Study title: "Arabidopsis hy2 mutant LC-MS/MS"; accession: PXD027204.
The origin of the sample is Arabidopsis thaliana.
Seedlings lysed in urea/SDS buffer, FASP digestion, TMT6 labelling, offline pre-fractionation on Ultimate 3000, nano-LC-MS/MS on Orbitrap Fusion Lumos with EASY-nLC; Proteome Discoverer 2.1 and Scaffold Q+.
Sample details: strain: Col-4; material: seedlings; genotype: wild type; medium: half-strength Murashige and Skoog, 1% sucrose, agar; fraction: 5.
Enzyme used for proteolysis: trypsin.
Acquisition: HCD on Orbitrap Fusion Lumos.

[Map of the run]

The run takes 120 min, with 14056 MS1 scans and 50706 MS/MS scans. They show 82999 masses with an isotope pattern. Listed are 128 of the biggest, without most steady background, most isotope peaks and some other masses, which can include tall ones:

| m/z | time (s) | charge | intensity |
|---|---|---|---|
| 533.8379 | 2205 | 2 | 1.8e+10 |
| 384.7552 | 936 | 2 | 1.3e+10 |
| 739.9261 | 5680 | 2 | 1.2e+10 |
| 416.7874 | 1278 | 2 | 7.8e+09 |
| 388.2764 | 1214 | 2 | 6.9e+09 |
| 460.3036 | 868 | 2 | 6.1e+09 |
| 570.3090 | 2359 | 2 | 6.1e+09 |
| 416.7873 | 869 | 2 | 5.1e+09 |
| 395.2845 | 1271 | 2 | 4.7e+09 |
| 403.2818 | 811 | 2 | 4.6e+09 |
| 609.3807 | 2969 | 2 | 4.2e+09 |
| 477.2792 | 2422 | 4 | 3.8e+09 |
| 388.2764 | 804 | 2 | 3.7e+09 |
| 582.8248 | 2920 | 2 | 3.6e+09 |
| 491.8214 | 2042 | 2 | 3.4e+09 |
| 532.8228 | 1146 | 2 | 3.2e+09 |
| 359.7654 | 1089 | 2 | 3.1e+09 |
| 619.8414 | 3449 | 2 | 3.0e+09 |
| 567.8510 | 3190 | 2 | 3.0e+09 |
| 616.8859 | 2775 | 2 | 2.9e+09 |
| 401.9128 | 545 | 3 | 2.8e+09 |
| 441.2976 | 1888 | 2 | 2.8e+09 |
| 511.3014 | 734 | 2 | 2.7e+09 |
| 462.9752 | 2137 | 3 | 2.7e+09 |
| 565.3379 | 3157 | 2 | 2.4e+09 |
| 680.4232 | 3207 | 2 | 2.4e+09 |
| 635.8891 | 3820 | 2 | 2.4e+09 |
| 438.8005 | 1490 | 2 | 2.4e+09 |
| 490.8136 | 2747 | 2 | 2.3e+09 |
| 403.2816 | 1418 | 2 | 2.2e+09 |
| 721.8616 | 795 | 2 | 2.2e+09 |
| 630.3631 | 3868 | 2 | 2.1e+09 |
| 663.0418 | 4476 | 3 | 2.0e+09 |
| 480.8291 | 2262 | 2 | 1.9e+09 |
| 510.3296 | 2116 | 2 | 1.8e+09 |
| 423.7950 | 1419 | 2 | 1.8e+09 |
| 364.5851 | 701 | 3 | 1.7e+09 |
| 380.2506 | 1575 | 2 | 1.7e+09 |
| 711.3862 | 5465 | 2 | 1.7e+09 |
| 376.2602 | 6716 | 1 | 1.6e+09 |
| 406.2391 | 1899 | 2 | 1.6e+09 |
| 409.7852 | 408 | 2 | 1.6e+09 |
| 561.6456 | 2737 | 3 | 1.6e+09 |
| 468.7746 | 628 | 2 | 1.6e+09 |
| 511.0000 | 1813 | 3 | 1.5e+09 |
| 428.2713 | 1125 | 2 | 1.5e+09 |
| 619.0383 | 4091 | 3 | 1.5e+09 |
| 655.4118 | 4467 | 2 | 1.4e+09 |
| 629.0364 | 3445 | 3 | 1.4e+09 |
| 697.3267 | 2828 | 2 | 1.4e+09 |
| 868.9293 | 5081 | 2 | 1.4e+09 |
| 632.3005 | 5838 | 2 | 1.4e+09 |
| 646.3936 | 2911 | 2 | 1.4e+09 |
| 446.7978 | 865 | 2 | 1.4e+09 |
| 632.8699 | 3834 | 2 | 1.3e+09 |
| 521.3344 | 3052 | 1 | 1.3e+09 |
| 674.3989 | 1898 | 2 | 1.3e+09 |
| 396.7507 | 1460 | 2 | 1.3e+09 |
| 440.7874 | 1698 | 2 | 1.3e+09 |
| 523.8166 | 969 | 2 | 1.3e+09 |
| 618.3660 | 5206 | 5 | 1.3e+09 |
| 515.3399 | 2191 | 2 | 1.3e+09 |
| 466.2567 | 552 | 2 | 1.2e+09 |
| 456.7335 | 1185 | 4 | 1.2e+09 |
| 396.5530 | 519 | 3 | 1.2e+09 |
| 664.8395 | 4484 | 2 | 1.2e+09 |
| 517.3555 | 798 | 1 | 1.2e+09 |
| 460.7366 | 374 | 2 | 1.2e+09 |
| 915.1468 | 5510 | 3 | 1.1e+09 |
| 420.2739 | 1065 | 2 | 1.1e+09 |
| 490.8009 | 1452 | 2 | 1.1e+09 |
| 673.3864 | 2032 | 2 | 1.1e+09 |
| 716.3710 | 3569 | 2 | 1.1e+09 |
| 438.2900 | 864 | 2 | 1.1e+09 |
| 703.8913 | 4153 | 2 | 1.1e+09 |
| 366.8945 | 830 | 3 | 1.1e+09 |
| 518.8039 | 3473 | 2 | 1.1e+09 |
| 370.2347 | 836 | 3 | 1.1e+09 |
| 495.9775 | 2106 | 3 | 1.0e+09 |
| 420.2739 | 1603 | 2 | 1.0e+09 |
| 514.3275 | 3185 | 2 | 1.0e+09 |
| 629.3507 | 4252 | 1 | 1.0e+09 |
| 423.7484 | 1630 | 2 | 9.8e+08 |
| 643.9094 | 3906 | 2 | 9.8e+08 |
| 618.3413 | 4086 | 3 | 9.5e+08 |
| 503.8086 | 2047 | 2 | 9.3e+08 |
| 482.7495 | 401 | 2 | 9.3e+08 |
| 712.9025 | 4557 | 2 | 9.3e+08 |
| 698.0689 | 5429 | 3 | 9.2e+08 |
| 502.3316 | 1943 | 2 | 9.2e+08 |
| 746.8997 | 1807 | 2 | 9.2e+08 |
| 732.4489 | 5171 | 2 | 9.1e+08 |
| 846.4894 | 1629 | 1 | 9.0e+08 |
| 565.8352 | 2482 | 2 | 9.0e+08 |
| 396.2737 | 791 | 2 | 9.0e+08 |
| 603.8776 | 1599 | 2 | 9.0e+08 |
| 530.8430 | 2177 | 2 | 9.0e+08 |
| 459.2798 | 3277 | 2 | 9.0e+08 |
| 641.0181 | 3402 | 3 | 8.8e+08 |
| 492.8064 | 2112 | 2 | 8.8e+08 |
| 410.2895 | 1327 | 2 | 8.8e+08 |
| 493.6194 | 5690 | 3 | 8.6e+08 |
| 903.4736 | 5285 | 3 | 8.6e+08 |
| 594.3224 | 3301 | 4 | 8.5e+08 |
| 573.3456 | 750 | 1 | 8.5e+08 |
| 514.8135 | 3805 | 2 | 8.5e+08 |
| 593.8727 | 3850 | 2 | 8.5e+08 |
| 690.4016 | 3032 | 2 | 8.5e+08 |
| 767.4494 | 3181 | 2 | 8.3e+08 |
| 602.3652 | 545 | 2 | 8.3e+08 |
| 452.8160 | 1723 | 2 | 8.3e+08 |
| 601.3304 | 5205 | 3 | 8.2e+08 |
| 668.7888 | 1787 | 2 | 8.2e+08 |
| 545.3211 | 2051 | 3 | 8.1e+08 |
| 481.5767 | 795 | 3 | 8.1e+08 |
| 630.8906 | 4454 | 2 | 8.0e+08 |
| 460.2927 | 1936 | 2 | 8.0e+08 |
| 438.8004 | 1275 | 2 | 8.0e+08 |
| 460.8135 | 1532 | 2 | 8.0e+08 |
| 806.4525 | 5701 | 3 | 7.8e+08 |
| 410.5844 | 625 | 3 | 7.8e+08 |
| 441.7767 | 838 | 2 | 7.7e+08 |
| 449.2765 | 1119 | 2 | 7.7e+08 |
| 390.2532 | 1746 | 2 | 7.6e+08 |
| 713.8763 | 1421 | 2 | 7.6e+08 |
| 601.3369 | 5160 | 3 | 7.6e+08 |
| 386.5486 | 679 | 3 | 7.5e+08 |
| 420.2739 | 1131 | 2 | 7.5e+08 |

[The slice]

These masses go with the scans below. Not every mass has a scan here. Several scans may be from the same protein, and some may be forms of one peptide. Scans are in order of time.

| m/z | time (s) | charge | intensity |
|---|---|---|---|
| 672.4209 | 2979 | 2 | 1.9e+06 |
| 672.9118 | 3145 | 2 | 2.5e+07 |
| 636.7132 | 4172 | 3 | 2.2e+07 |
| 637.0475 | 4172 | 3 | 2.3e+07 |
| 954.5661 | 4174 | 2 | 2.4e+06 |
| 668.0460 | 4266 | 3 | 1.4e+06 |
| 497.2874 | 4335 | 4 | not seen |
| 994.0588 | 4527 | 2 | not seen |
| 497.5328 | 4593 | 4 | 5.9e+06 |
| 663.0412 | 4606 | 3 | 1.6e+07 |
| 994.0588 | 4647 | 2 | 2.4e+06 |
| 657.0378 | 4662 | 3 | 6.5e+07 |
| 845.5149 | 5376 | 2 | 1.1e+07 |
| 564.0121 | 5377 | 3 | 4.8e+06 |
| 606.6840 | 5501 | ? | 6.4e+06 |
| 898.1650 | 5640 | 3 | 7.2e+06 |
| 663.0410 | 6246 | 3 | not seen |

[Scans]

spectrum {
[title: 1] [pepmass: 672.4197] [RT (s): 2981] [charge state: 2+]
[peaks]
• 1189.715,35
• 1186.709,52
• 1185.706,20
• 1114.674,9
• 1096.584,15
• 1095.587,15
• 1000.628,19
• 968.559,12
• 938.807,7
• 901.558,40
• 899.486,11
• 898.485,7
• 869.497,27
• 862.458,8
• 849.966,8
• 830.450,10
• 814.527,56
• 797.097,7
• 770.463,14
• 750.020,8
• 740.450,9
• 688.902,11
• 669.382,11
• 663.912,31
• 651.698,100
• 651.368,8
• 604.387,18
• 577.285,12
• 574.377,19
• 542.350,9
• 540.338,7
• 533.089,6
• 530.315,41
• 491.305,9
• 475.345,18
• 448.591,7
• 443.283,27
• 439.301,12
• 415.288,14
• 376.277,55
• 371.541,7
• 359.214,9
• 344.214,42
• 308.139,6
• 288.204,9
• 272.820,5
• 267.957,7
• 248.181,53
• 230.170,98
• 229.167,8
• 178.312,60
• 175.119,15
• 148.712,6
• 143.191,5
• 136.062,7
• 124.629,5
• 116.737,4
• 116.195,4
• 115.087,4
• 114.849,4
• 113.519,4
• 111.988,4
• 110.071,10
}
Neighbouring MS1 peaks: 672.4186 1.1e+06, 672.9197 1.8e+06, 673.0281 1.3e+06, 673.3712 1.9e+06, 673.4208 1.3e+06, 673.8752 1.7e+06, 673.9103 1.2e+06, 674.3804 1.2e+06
Peptide call: (tmt)-NVSPIEVK(tmt) 99%
From: Photosystem I reaction center subunit II-1, chloroplastic (psaD1, Q9S7H1) (or a close relative)
Identified fragments: whole tag (230.170), b1 (344.214), y1 (376.277), a2 (415.288), b2 (443.283), y2 (475.345), b3 (530.315), y3 (604.387), parent-NH3(2+) (663.912), b5 (740.450), y5 (814.527), b6 (869.497), y6 (901.558), b7 (968.559), y7 (1000.628)

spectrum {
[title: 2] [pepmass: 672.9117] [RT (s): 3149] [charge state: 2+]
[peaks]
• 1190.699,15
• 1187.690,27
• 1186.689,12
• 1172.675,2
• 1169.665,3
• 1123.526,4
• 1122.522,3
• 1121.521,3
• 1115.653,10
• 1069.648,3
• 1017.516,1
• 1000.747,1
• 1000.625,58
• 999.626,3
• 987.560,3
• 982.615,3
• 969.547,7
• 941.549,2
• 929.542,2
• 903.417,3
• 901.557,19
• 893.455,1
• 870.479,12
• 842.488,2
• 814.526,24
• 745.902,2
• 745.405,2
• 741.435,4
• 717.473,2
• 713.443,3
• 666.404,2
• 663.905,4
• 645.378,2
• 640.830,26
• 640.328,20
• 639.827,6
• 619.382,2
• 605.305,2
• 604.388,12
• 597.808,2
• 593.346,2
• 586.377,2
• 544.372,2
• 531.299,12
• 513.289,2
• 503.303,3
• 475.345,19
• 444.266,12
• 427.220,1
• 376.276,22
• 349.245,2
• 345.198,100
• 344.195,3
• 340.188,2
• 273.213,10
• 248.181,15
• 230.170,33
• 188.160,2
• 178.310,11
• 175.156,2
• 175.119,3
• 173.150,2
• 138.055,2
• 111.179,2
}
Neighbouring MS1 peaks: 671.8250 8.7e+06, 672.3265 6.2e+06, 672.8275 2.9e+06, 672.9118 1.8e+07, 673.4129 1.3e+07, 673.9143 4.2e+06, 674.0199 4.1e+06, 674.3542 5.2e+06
Against scan 1, the neutral mass is about 0.98 Da heavier. The peaks in common include that scan's y1, y2, y3, y5, y6 and y7. Shifted by that mass: scan 1's b1 to 345.198, b2 to 444.266, b3 to 531.299, b5 to 741.435, b6 to 870.479.
Peptide call: (tmt)-N(deam)VSPIEVK(tmt) 99%
From: Photosystem I reaction center subunit II-1, chloroplastic (psaD1, Q9S7H1) (or a close relative)
Identified fragments: whole tag (230.170), internal-PIE (340.188), b1 (345.198), y1 (376.276), internal-SPIE (427.220), b2 (444.266), y2 (475.345), a3 (503.303), b3-H2O (513.289), b3 (531.299), y3-H2O (586.377), y3 (604.388), parent-H2O(2+) (663.905), a5 (713.443), y4 (717.473), b5 (741.435), y5 (814.526), a6 (842.488), b6 (870.479), y6 (901.557), a7 (941.549), b7 (969.547), y7-H2O (982.615), y7 (1000.625)

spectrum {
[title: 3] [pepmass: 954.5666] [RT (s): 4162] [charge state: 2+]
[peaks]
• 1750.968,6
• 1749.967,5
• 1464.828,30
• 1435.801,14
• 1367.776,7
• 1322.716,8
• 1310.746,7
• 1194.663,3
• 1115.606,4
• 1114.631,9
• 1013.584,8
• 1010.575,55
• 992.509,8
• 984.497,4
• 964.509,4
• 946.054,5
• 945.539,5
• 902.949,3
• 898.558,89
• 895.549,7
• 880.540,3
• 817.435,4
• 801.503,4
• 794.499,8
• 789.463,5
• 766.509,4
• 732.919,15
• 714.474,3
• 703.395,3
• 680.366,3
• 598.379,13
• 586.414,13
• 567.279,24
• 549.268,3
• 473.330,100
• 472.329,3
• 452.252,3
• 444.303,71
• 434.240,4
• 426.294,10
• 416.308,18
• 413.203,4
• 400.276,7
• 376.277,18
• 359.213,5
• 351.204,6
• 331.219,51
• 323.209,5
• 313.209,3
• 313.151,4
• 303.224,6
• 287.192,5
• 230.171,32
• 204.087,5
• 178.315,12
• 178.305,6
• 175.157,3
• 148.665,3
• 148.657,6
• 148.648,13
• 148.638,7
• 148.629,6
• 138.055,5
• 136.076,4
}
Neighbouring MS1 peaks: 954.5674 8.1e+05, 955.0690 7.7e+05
Peptide call: (tmt)-TLPGPVTDPSQLPK(tmt) 99%
From: Glutamine synthetase cytosolic isozyme 1-1 (GLN1-1, Q56WN1) (or a close relative)
Identified fragments: whole tag (230.171), a1 (303.224), internal-PSQ (313.151), b1 (331.219), internal-PGPV (351.204), y1 (376.277), internal-PVTD (413.203), a2 (416.308), b2-H2O (426.294), b2 (444.303), internal-PGPVT (452.252), y2 (473.330), internal-PGPVTD (567.279), y3 (586.414), b4 (598.379), y4 (714.474), y12(2+) (732.919), a6 (766.509), y13(2+) (789.463), b6 (794.499), y5 (801.503), y6-H2O (880.540), b7 (895.549), y6 (898.558), parent-NH3(2+) (946.054), b8 (1010.575), y7 (1013.584), y8 (1114.631), b10 (1194.663), y10 (1310.746), b11 (1322.716), y11 (1367.776), b12 (1435.801), y12 (1464.828)

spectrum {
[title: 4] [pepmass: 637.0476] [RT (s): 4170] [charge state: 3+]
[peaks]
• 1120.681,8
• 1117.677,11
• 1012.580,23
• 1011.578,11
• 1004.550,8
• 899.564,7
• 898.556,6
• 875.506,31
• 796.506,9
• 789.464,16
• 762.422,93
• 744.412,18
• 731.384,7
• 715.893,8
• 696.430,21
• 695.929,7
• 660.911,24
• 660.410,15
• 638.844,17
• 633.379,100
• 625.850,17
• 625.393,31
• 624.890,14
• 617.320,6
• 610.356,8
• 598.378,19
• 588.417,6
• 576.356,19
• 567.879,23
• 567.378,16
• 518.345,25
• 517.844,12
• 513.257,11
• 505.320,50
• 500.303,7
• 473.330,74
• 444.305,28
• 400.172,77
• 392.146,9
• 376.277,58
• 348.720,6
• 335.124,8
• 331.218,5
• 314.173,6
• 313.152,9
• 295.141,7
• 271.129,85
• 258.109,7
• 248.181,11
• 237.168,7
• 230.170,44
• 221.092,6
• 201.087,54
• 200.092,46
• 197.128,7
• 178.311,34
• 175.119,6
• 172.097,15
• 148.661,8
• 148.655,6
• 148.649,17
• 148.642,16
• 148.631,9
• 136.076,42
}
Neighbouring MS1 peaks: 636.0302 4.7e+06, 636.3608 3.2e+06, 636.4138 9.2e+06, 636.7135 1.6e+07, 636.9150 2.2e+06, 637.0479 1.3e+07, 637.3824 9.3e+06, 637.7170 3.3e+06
Peptide call: (tmt)-TLPGPVTDPSQLPK(tmt) as its M+1 isotope 65%
From: Glutamine synthetase cytosolic isozyme 1-1 (GLN1-1, Q56WN1) (or a close relative), if the peptide is right
Identified fragments: whole tag (230.170), y2(2+) (237.168), b1 (331.218), y1 (376.277), b2 (444.305), y2 (473.330), b4 (598.378), y13(2+) (789.464), y6 (898.556), y6 iso1 (899.564)

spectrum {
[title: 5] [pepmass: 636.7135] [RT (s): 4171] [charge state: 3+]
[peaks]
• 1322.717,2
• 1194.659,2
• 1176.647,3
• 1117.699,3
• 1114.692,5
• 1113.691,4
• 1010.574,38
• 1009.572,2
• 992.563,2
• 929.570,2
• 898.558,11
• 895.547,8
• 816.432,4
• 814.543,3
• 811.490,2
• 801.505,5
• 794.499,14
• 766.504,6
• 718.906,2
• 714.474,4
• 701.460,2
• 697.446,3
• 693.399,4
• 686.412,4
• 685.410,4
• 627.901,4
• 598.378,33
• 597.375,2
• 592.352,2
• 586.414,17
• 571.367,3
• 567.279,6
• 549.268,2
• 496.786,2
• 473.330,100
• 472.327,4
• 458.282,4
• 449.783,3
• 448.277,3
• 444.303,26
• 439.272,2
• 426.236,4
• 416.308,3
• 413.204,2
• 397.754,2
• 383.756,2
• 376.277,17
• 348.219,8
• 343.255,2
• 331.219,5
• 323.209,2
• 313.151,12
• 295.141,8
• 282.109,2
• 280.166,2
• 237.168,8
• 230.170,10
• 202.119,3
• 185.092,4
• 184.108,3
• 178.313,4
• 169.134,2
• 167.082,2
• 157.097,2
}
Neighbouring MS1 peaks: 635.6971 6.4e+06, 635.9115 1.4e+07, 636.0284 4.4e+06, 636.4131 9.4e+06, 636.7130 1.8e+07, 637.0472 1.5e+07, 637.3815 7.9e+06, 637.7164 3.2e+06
Same neutral mass as scan 3, at another charge and at about the same time. Recurring here: that scan's b10, b11, y1, y2, y3, y4, y5 and y6.
Peptide call: (tmt)-TLPGPVTDPSQLPK(tmt) 99%
From: Glutamine synthetase cytosolic isozyme 1-1 (GLN1-1, Q56WN1) (or a close relative)
Identified fragments: internal-PS-CO (157.097), internal-PS-H2O (167.082), internal-PS (185.092), whole tag (230.170), y2(2+) (237.168), internal-PSQ-H2O (295.141), internal-PSQ (313.151), b1 (331.219), y1 (376.277), internal-PVTD (413.204), a2 (416.308), internal-PSQL (426.236), b2 (444.303), y6(2+) (449.783), y2 (473.330), internal-PGPVTD (567.279), y3 (586.414), b4 (598.378), y4-NH3 (697.446), y4 (714.474), a6 (766.504), b6 (794.499), y5 (801.505), b7 (895.547), y6 (898.558), b8-H2O (992.563), b8 (1010.574), b10-H2O (1176.647), b10 (1194.659), b11 (1322.717)

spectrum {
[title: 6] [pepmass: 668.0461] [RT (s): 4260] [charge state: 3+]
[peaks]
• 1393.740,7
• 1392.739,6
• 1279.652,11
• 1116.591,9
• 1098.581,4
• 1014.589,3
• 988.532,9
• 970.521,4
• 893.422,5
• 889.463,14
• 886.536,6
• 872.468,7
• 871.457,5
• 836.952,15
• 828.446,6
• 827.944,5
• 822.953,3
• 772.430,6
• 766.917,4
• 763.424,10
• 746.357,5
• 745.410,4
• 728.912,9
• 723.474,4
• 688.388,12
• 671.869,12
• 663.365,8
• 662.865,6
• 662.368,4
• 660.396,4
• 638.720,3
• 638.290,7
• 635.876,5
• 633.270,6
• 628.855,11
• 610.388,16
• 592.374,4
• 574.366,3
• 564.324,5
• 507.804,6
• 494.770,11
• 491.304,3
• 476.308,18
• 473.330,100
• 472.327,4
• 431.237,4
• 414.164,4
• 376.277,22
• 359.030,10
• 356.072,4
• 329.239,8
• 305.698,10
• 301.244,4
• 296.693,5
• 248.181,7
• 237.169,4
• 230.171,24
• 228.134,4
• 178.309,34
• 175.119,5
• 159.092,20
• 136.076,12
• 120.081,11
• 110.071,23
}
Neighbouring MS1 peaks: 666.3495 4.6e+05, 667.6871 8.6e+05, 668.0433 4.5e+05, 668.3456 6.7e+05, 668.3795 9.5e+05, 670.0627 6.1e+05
Peptide call: (tmt)-VFP(ox)NGEVQYLHPK(tmt) 70%
From: Photosystem I reaction center subunit II-1, chloroplastic (psaD1, Q9S7H1) (or a close relative), if the peptide is right
Identified fragments: imm H (110.071), imm F (120.081), imm Y (136.076), internal-VQ (228.134), whole tag (230.171), y2(2+) (237.169), a1 (301.244), y3(2+) (305.698), b1 (329.239), y1 (376.277), internal-P(ox)NGE (414.164), y2 (473.330), b2 (476.308), y6(2+) (507.804), y3-H2O (592.374), y3 (610.388), parent-NH3(3+) (662.368), y4 (723.474), y12-H2O(2+) (828.446), b6-H2O (871.457), y5 (886.536), b6 (889.463), b7-H2O (970.521), b7 (988.532), y6 (1014.589), b8-H2O (1098.581), b8 (1116.591), b9 (1279.652), b10 (1392.739), b10 iso1 (1393.740)

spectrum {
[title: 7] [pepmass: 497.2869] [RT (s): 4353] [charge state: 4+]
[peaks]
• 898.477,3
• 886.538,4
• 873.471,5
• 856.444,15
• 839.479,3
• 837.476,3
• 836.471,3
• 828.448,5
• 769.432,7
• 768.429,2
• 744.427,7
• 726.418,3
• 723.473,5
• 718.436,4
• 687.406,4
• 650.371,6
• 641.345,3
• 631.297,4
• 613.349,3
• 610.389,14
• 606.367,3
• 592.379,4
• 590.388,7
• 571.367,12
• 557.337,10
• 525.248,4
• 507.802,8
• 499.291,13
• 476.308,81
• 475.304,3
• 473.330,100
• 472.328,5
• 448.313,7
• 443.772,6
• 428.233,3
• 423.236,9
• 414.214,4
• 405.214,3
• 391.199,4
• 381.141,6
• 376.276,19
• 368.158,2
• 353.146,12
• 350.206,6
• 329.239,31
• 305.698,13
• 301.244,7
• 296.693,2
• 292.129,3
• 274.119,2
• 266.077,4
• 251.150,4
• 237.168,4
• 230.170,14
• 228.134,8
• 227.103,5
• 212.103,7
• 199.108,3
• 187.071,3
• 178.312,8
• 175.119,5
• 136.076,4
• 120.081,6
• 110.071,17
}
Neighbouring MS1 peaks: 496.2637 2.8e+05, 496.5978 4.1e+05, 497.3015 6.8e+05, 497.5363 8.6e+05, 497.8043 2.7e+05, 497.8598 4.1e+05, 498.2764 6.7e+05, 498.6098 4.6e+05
Peptide call: (tmt)-VFPNGEVQYLHPK(tmt) 99%
From: Photosystem I reaction center subunit II-1, chloroplastic (psaD1, Q9S7H1) (or a close relative)
Identified fragments: imm H (110.071), imm F (120.081), imm Y (136.076), internal-GE (187.071), internal-PN (212.103), internal-VQ (228.134), whole tag (230.170), y2(2+) (237.168), internal-LH (251.150), internal-QY (292.129), a1 (301.244), y3(2+) (305.698), b1 (329.239), y1 (376.276), internal-VQY (391.199), internal-QYL (405.214), internal-YLH (414.214), y5(2+) (443.772), a2 (448.313), y2 (473.330), b2 (476.308), y6-NH3(2+) (499.291), y6(2+) (507.802), y7(2+) (557.337), y3-H2O (592.379), y3 (610.389), y8-NH3(2+) (613.349), y9(2+) (650.371), b4 (687.406), y4 (723.473), b5-H2O (726.418), b5 (744.427), b6-NH3 (856.444), b6 (873.471), y5 (886.538)

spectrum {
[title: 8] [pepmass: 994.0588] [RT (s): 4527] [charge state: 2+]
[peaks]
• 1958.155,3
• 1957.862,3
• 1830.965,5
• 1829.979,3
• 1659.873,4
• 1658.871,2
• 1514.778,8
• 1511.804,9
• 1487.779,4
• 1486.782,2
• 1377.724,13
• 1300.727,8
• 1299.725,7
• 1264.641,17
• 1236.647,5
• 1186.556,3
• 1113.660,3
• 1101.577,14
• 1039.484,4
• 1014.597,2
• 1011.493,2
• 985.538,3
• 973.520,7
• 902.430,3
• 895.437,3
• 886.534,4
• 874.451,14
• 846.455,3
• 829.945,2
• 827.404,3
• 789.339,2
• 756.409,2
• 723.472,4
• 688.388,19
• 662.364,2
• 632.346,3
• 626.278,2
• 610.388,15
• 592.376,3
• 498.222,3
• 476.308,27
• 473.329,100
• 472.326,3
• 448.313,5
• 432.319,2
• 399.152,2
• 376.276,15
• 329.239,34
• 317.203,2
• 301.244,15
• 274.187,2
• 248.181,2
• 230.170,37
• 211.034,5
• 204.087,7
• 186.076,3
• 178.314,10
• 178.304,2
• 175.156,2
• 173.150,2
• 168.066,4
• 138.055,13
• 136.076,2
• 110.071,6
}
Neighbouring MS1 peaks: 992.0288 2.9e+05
Relative to scan 7, the neutral mass is about 0.98 Da heavier. The peaks in common include scan 7's b1, b2, y1, y2, y3, y4 and y5. Moved by the same mass: scan 7's b4 to 688.388, b6 to 874.451.
Peptide call: (tmt)-VFPN(deam)GEVQYLHPK(tmt) 98%
From: Photosystem I reaction center subunit II-1, chloroplastic (psaD1, Q9S7H1) (or a close relative)
Identified fragments: imm H (110.071), imm Y (136.076), whole tag (230.170), a1 (301.244), b1 (329.239), y1 (376.276), internal-PN(deam)GE (399.152), a2 (448.313), y2 (473.329), b2 (476.308), internal-PN(deam)GEV (498.222), y3-H2O (592.376), y3 (610.388), internal-PN(deam)GEVQ (626.278), b4 (688.388), y4 (723.472), y11(2+) (756.409), y12(2+) (829.945), a6 (846.455), b6 (874.451), y5 (886.534), b7 (973.520), parent-NH3(2+) (985.538), y6 (1014.597), b8 (1101.577), y7 (1113.660), a9 (1236.647), b9 (1264.641), y9 (1299.725), y9 iso1 (1300.727), b10 (1377.724), a11 (1486.782), a11 iso1 (1487.779), y11 (1511.804), b11 (1514.778), y12 (1658.871), y12 iso1 (1659.873)

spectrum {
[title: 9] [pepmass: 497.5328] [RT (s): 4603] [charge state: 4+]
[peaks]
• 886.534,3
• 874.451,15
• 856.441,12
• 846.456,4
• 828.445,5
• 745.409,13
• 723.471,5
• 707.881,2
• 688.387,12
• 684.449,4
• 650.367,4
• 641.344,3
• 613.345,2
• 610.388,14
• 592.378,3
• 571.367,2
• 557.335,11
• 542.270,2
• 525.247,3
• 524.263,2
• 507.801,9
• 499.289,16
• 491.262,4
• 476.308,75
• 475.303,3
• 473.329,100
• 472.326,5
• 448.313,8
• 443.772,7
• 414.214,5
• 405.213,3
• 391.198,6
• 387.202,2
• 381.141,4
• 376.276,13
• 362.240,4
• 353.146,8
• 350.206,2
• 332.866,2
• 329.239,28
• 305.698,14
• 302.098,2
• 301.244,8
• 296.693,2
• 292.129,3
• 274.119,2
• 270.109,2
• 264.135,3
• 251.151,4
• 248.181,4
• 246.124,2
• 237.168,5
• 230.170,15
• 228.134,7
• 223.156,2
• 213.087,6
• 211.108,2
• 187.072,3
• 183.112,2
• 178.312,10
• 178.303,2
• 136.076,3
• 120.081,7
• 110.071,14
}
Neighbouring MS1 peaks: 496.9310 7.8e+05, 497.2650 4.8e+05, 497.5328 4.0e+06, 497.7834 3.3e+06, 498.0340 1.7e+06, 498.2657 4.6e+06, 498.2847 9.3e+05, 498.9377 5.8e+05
Same neutral mass as scan 8, at another charge. The peaks in common include that scan's b2, b4, b6, y1, y2, y3, y4 and y5.
Peptide call: (tmt)-VFPN(deam)GEVQYLHPK(tmt) 99%
From: Photosystem I reaction center subunit II-1, chloroplastic (psaD1, Q9S7H1) (or a close relative)
Identified fragments: imm H (110.071), imm F (120.081), imm Y (136.076), internal-GE (187.072), internal-PN(deam) (213.087), internal-LH-CO (223.156), internal-VQ (228.134), whole tag (230.170), y2(2+) (237.168), internal-LH (251.151), internal-QY-CO (264.135), internal-PN(deam)G (270.109), internal-QY (292.129), a1 (301.244), internal-N(deam)GE (302.098), y3(2+) (305.698), b1 (329.239), y4(2+) (362.240), y1 (376.276), internal-VQY (391.198), internal-QYL (405.213), internal-YLH (414.214), y5(2+) (443.772), a2 (448.313), y2 (473.329), b2 (476.308), y6-NH3(2+) (499.289), y6(2+) (507.801), internal-QYLH (542.270), y7(2+) (557.335), y3-H2O (592.378), y3 (610.388), y8-NH3(2+) (613.345), y9(2+) (650.367), b4 (688.387), y10(2+) (707.881), y4 (723.471), b5 (745.409), a6 (846.456), b6-H2O (856.441), b6 (874.451), y5 (886.534)

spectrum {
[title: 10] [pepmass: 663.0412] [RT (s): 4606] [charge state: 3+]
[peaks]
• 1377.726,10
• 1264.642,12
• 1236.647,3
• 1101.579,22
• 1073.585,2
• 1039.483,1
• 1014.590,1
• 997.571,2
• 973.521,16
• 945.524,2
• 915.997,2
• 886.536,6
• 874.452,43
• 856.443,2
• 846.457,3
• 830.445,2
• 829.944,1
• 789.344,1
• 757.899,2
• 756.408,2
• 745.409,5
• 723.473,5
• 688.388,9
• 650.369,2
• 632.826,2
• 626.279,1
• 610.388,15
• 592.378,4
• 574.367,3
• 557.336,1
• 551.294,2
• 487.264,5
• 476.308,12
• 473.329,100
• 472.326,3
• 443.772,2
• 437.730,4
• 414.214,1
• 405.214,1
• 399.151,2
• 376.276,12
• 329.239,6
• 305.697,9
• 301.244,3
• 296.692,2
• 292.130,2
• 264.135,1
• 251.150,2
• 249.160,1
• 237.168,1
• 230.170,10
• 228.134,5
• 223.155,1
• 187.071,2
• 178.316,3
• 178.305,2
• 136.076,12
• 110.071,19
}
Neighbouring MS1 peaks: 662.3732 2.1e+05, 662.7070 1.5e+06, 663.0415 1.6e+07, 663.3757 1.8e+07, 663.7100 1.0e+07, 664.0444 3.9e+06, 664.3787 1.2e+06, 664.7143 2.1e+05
The same neutral mass as scan 9, at another charge and at about the same time. The peaks in common include scan 9's y2(2+), y3, y3(2+), y4, y5, y5(2+), y7(2+) and y9(2+).
Peptide call: (tmt)-VFPN(deam)GEVQYLHPK(tmt) 98%
From: Photosystem I reaction center subunit II-1, chloroplastic (psaD1, Q9S7H1) (or a close relative)
Identified fragments: imm H (110.071), imm Y (136.076), internal-GE (187.071), internal-LH-CO (223.155), internal-VQ (228.134), whole tag (230.170), y2(2+) (237.168), internal-LH (251.150), internal-QY-CO (264.135), internal-QY (292.130), a1 (301.244), y3(2+) (305.697), b1 (329.239), y1 (376.276), internal-PN(deam)GE (399.151), internal-QYL (405.214), internal-YLH (414.214), y5(2+) (443.772), y2 (473.329), b2 (476.308), y7(2+) (557.336), y3-H2O (592.378), y3 (610.388), internal-PN(deam)GEVQ (626.279), y9(2+) (650.369), b4 (688.388), y4 (723.473), b5 (745.409), y11(2+) (756.408), b11(2+) (757.899), y12(2+) (829.944), y12(2+) iso1 (830.445), a6 (846.457), b6-H2O (856.443), b6 (874.452), y5 (886.536), a7 (945.524), b7 (973.521), y6-NH3 (997.571), y6 (1014.590), a8 (1073.585), b8 (1101.579), a9 (1236.647), b9 (1264.642), b10 (1377.726)

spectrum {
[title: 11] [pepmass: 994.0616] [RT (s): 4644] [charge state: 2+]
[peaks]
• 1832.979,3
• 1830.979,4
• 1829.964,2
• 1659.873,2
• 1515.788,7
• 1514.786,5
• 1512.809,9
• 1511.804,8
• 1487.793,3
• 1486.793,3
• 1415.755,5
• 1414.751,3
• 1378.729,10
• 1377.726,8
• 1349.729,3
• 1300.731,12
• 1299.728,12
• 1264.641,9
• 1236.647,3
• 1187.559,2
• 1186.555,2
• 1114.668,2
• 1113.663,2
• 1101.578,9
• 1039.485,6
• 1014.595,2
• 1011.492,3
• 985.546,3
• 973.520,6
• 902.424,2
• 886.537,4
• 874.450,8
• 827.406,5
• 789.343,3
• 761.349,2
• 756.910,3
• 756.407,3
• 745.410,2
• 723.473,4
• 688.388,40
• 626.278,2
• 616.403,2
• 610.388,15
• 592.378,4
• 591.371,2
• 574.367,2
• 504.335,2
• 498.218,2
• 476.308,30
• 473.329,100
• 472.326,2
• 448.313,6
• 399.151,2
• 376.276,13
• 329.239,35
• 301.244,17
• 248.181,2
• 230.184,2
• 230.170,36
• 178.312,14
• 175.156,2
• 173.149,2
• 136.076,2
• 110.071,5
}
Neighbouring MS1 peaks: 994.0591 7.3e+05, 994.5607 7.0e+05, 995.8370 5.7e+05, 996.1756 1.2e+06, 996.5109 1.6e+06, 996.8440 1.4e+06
Same precursor as scan 8, but 2 min later. The peaks in common include scan 8's y3, y4, y5, y6, y7, y9, y11 and y11(2+).
Peptide call: (tmt)-VFPN(deam)GEVQYLHPK(tmt) 99%
From: Photosystem I reaction center subunit II-1, chloroplastic (psaD1, Q9S7H1) (or a close relative)
Identified fragments: imm H (110.071), imm Y (136.076), whole tag (230.170), a1 (301.244), b1 (329.239), y1 (376.276), internal-PN(deam)GE (399.151), a2 (448.313), y2 (473.329), b2 (476.308), internal-PN(deam)GEV (498.218), y3-H2O (592.378), y3 (610.388), internal-PN(deam)GEVQ (626.278), b4 (688.388), y4 (723.473), b5 (745.410), y11(2+) (756.407), y11(2+) iso1 (756.910), b6 (874.450), y5 (886.537), b7 (973.520), parent-NH3(2+) (985.546), y6 (1014.595), b8 (1101.578), y7 (1113.663), y7 iso1 (1114.668), a9 (1236.647), b9 (1264.641), y9 (1299.728), y9 iso1 (1300.731), a10 (1349.729), b10 (1377.726), b10 iso1 (1378.729), y10 (1414.751), y10 iso1 (1415.755), a11 (1486.793), a11 iso1 (1487.793), y11 (1511.804), y11 iso1 (1512.809), b11 (1514.786), b11 iso1 (1515.788)

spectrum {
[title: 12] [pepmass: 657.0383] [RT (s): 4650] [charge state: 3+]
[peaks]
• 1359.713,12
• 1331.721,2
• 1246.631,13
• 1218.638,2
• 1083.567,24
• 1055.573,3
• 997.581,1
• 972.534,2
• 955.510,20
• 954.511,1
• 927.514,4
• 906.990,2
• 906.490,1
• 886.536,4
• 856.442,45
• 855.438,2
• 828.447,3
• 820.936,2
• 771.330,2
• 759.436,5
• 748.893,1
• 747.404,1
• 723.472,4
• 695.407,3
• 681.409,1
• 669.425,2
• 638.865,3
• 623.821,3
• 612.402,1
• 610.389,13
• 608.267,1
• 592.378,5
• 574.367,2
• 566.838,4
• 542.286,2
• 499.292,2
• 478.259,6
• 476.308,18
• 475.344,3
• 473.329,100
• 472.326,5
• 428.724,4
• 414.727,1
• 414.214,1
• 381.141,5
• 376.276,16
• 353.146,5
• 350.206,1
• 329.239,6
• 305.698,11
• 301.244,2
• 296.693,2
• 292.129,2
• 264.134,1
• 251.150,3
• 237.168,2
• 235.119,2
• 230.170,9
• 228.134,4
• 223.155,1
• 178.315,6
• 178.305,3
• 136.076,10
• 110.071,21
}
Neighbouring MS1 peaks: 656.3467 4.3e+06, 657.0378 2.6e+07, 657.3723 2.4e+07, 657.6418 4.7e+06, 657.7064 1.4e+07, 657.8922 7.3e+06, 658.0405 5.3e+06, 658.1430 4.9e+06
Peptide call: unknown

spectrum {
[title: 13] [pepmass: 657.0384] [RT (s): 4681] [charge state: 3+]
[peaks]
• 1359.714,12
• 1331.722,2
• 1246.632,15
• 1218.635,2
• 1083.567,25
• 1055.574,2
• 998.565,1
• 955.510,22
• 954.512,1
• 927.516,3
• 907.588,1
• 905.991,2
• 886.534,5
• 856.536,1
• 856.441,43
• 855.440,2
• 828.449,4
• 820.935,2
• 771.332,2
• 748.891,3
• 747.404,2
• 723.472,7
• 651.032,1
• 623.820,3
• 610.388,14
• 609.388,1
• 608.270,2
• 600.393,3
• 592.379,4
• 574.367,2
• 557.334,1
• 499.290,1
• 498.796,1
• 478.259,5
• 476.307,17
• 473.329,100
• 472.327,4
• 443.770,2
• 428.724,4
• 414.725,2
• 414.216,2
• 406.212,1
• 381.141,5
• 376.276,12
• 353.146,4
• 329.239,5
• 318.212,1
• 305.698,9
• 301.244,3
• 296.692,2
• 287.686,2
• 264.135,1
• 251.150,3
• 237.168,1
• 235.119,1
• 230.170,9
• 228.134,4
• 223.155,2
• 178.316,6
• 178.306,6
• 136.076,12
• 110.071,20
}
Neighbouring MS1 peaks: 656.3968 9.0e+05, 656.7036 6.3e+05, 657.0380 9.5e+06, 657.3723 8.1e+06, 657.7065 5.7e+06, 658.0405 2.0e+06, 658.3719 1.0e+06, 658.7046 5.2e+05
Relative to scan 7, the neutral mass is about 17.03 Da lighter. Recurring here: scan 7's y2, y2(2+), y3, y3(2+), y4, y5, y5(2+) and y7(2+). Moved by the same mass: scan 7's b6 to 856.441.
Peptide call: (tmt)-VFPN(-nh3)GEVQYLHPK(tmt) 70%
From: Photosystem I reaction center subunit II-1, chloroplastic (psaD1, Q9S7H1) (or a close relative), if the peptide is right
Identified fragments: imm H (110.071), imm Y (136.076), internal-LH-CO (223.155), internal-VQ (228.134), whole tag (230.170), internal-HP (235.119), y2(2+) (237.168), internal-LH (251.150), a1 (301.244), y3(2+) (305.698), b1 (329.239), y1 (376.276), internal-PN(-nh3)GE (381.141), internal-YLH (414.216), y5(2+) (443.770), y2 (473.329), b2 (476.307), y6-NH3(2+) (499.290), y7(2+) (557.334), y3-H2O (592.379), internal-PN(-nh3)GEVQ (608.270), y3 (610.388), parent-H2O(3+) (651.032), y4 (723.472), y11(2+) (747.404), b11(2+) (748.891), y12(2+) (820.935), a6 (828.449), b6 (856.441), y5 (886.534), a7 (927.516), b7 (955.510), a8 (1055.574), b8 (1083.567), a9 (1218.635), b9 (1246.632), a10 (1331.722), b10 (1359.714)

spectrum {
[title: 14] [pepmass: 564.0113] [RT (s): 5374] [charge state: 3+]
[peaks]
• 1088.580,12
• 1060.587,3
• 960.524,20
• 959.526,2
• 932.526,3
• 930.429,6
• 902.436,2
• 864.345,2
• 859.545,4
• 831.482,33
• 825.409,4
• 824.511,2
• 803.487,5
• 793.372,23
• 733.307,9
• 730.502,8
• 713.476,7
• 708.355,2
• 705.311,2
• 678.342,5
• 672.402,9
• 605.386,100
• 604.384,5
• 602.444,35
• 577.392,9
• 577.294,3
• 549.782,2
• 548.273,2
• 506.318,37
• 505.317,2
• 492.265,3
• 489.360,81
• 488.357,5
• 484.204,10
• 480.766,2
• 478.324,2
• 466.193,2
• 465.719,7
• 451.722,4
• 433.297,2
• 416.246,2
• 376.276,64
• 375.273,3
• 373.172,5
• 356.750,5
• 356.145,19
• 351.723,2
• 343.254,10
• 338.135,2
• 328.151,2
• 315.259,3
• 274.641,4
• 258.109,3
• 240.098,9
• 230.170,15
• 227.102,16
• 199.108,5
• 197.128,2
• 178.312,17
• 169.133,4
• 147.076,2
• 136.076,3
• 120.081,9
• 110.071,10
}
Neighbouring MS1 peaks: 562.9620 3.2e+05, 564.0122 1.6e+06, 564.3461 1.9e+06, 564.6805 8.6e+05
Peptide call: (tmt)-IYVPEEQLLK(tmt) 99%
From: Phenylcoumaran benzylic ether reductase 1 (PCBER1, Q9T030)
Identified fragments: imm Y (136.076), internal-VP-CO (169.133), internal-VP (197.128), internal-PE-CO (199.108), internal-PE (227.102), whole tag (230.170), internal-EQ-H2O (240.098), internal-EQ (258.109), a1 (315.259), internal-PEE-H2O (338.135), b1 (343.254), internal-PEE (356.145), y1 (376.276), a2 (478.324), internal-PEEQ (484.204), y2 (489.360), b2 (506.318), a3 (577.392), y3 (602.444), b3 (605.386), y4-NH3 (713.476), y4 (730.502), a5 (803.487), b5 (831.482), y5 (859.545), a6 (932.526), b6 (960.524), a7 (1060.587), b7 (1088.580)

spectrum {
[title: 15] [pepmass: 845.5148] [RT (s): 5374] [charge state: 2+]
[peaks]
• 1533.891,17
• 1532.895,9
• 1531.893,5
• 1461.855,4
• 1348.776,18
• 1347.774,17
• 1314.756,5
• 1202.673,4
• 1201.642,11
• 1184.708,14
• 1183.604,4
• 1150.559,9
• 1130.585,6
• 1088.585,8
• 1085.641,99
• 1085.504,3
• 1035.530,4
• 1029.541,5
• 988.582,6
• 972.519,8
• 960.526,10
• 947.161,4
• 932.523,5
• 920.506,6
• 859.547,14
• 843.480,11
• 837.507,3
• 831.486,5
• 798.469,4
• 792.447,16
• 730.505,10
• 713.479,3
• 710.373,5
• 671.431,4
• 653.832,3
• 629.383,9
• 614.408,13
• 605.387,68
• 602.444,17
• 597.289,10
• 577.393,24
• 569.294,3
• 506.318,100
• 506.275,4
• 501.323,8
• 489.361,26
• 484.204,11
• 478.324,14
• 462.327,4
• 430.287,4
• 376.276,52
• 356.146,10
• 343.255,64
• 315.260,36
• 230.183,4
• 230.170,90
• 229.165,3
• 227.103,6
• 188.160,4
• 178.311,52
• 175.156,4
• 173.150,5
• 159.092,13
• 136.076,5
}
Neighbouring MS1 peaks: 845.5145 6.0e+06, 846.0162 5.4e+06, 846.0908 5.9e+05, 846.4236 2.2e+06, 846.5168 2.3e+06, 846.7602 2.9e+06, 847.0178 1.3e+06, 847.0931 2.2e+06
Same neutral mass as scan 14, at another charge and at about the same time. Recurring here: scan 14's b5, b6, b7, y1, y2, y3, y4 and y5.
Peptide call: (tmt)-IYVPEEQLLK(tmt) 99%
From: Phenylcoumaran benzylic ether reductase 1 (PCBER1, Q9T030)
Identified fragments: imm Y (136.076), internal-PE (227.103), whole tag (230.170), a1 (315.260), b1 (343.255), internal-PEE (356.146), y1 (376.276), a2 (478.324), internal-PEEQ (484.204), y2 (489.361), b2 (506.318), a3 (577.393), internal-PEEQL (597.289), y3 (602.444), b3 (605.387), internal-PEEQLL (710.373), y4-NH3 (713.479), y4 (730.505), b5 (831.486), y5 (859.547), b6 (960.526), y6 (988.582), y7 (1085.641), b7 (1088.585), y8 (1184.708), b9 (1314.756), y9 (1347.774), y9 iso1 (1348.776)

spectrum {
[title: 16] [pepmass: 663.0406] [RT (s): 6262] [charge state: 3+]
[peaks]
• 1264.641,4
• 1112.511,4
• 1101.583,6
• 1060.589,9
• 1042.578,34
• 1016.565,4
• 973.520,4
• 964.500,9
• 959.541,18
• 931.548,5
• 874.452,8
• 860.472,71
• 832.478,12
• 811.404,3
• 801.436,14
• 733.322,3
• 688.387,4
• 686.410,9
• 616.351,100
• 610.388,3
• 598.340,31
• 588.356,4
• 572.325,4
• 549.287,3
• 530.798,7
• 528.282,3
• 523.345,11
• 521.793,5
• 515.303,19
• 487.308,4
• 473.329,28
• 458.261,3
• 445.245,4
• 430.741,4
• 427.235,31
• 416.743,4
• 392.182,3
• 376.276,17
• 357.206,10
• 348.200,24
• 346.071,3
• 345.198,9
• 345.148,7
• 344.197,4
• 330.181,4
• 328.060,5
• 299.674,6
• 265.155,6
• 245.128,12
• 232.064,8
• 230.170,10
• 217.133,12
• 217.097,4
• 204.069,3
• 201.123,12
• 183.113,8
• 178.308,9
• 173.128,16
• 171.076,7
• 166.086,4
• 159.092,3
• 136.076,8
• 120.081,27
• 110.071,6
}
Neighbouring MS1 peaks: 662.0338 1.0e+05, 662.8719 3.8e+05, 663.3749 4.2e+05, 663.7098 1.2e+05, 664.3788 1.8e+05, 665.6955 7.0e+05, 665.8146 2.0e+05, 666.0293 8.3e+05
Same precursor as scan 10, but 28 min later. Recurring here: that scan's b4, b6, b7, b8, b9, y1, y2 and y3.
Peptide call: (tmt)-VFPN(deam)GEVQYLHPK(tmt) 85%
From: Photosystem I reaction center subunit II-1, chloroplastic (psaD1, Q9S7H1) (or a close relative)
Identified fragments: imm H (110.071), imm F (120.081), imm Y (136.076), whole tag (230.170), y1 (376.276), y2 (473.329), y3 (610.388), b4 (688.387), b6 (874.452), b7 (973.520), b8 (1101.583), b9 (1264.641)

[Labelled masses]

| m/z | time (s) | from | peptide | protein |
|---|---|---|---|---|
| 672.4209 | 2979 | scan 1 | (tmt)-NVSPIEVK(tmt) | psaD1 (or a close relative) |
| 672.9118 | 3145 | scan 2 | (tmt)-N(deam)VSPIEVK(tmt) | psaD1 (or a close relative) |
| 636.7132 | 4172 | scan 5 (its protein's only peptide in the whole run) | (tmt)-TLPGPVTDPSQLPK(tmt) | GLN1-1 (or a close relative) (rests on one peptide) |
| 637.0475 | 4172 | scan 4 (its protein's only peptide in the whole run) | (tmt)-TLPGPVTDPSQLPK(tmt) as its M+1 isotope (uncertain) | GLN1-1 (or a close relative), if the peptide is right (rests on one peptide) |
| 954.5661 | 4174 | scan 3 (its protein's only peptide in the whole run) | (tmt)-TLPGPVTDPSQLPK(tmt) | GLN1-1 (or a close relative) (rests on one peptide) |
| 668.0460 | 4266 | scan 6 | (tmt)-VFP(ox)NGEVQYLHPK(tmt) (uncertain) | psaD1 (or a close relative), if the peptide is right |
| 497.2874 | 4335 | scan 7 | (tmt)-VFPNGEVQYLHPK(tmt) | psaD1 (or a close relative) |
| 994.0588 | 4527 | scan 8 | (tmt)-VFPN(deam)GEVQYLHPK(tmt) | psaD1 (or a close relative) |
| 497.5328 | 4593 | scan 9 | (tmt)-VFPN(deam)GEVQYLHPK(tmt) | psaD1 (or a close relative) |
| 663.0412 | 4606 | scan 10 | (tmt)-VFPN(deam)GEVQYLHPK(tmt) | psaD1 (or a close relative) |
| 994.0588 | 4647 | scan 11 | (tmt)-VFPN(deam)GEVQYLHPK(tmt) | psaD1 (or a close relative) |
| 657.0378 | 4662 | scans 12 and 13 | (tmt)-VFPN(-nh3)GEVQYLHPK(tmt) (uncertain) | psaD1 (or a close relative), if the peptide is right |
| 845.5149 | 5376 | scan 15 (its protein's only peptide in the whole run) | (tmt)-IYVPEEQLLK(tmt) | PCBER1 (rests on one peptide) |
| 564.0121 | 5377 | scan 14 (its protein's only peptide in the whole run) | (tmt)-IYVPEEQLLK(tmt) | PCBER1 (rests on one peptide) |
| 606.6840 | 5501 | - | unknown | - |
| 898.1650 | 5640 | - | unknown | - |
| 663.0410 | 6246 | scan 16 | (tmt)-VFPN(deam)GEVQYLHPK(tmt) | psaD1 (or a close relative) |

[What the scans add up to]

- Scans 1, 2, 7, 8, 9, 10, 11 and 16: 2 peptides of Photosystem I reaction center subunit II-1, chloroplastic (psaD1, Q9S7H1). These scans cover residues 155-167 and 192-199 of its 208 residues. Each could also come from a close relative. Scans 6 and 13 may belong here too.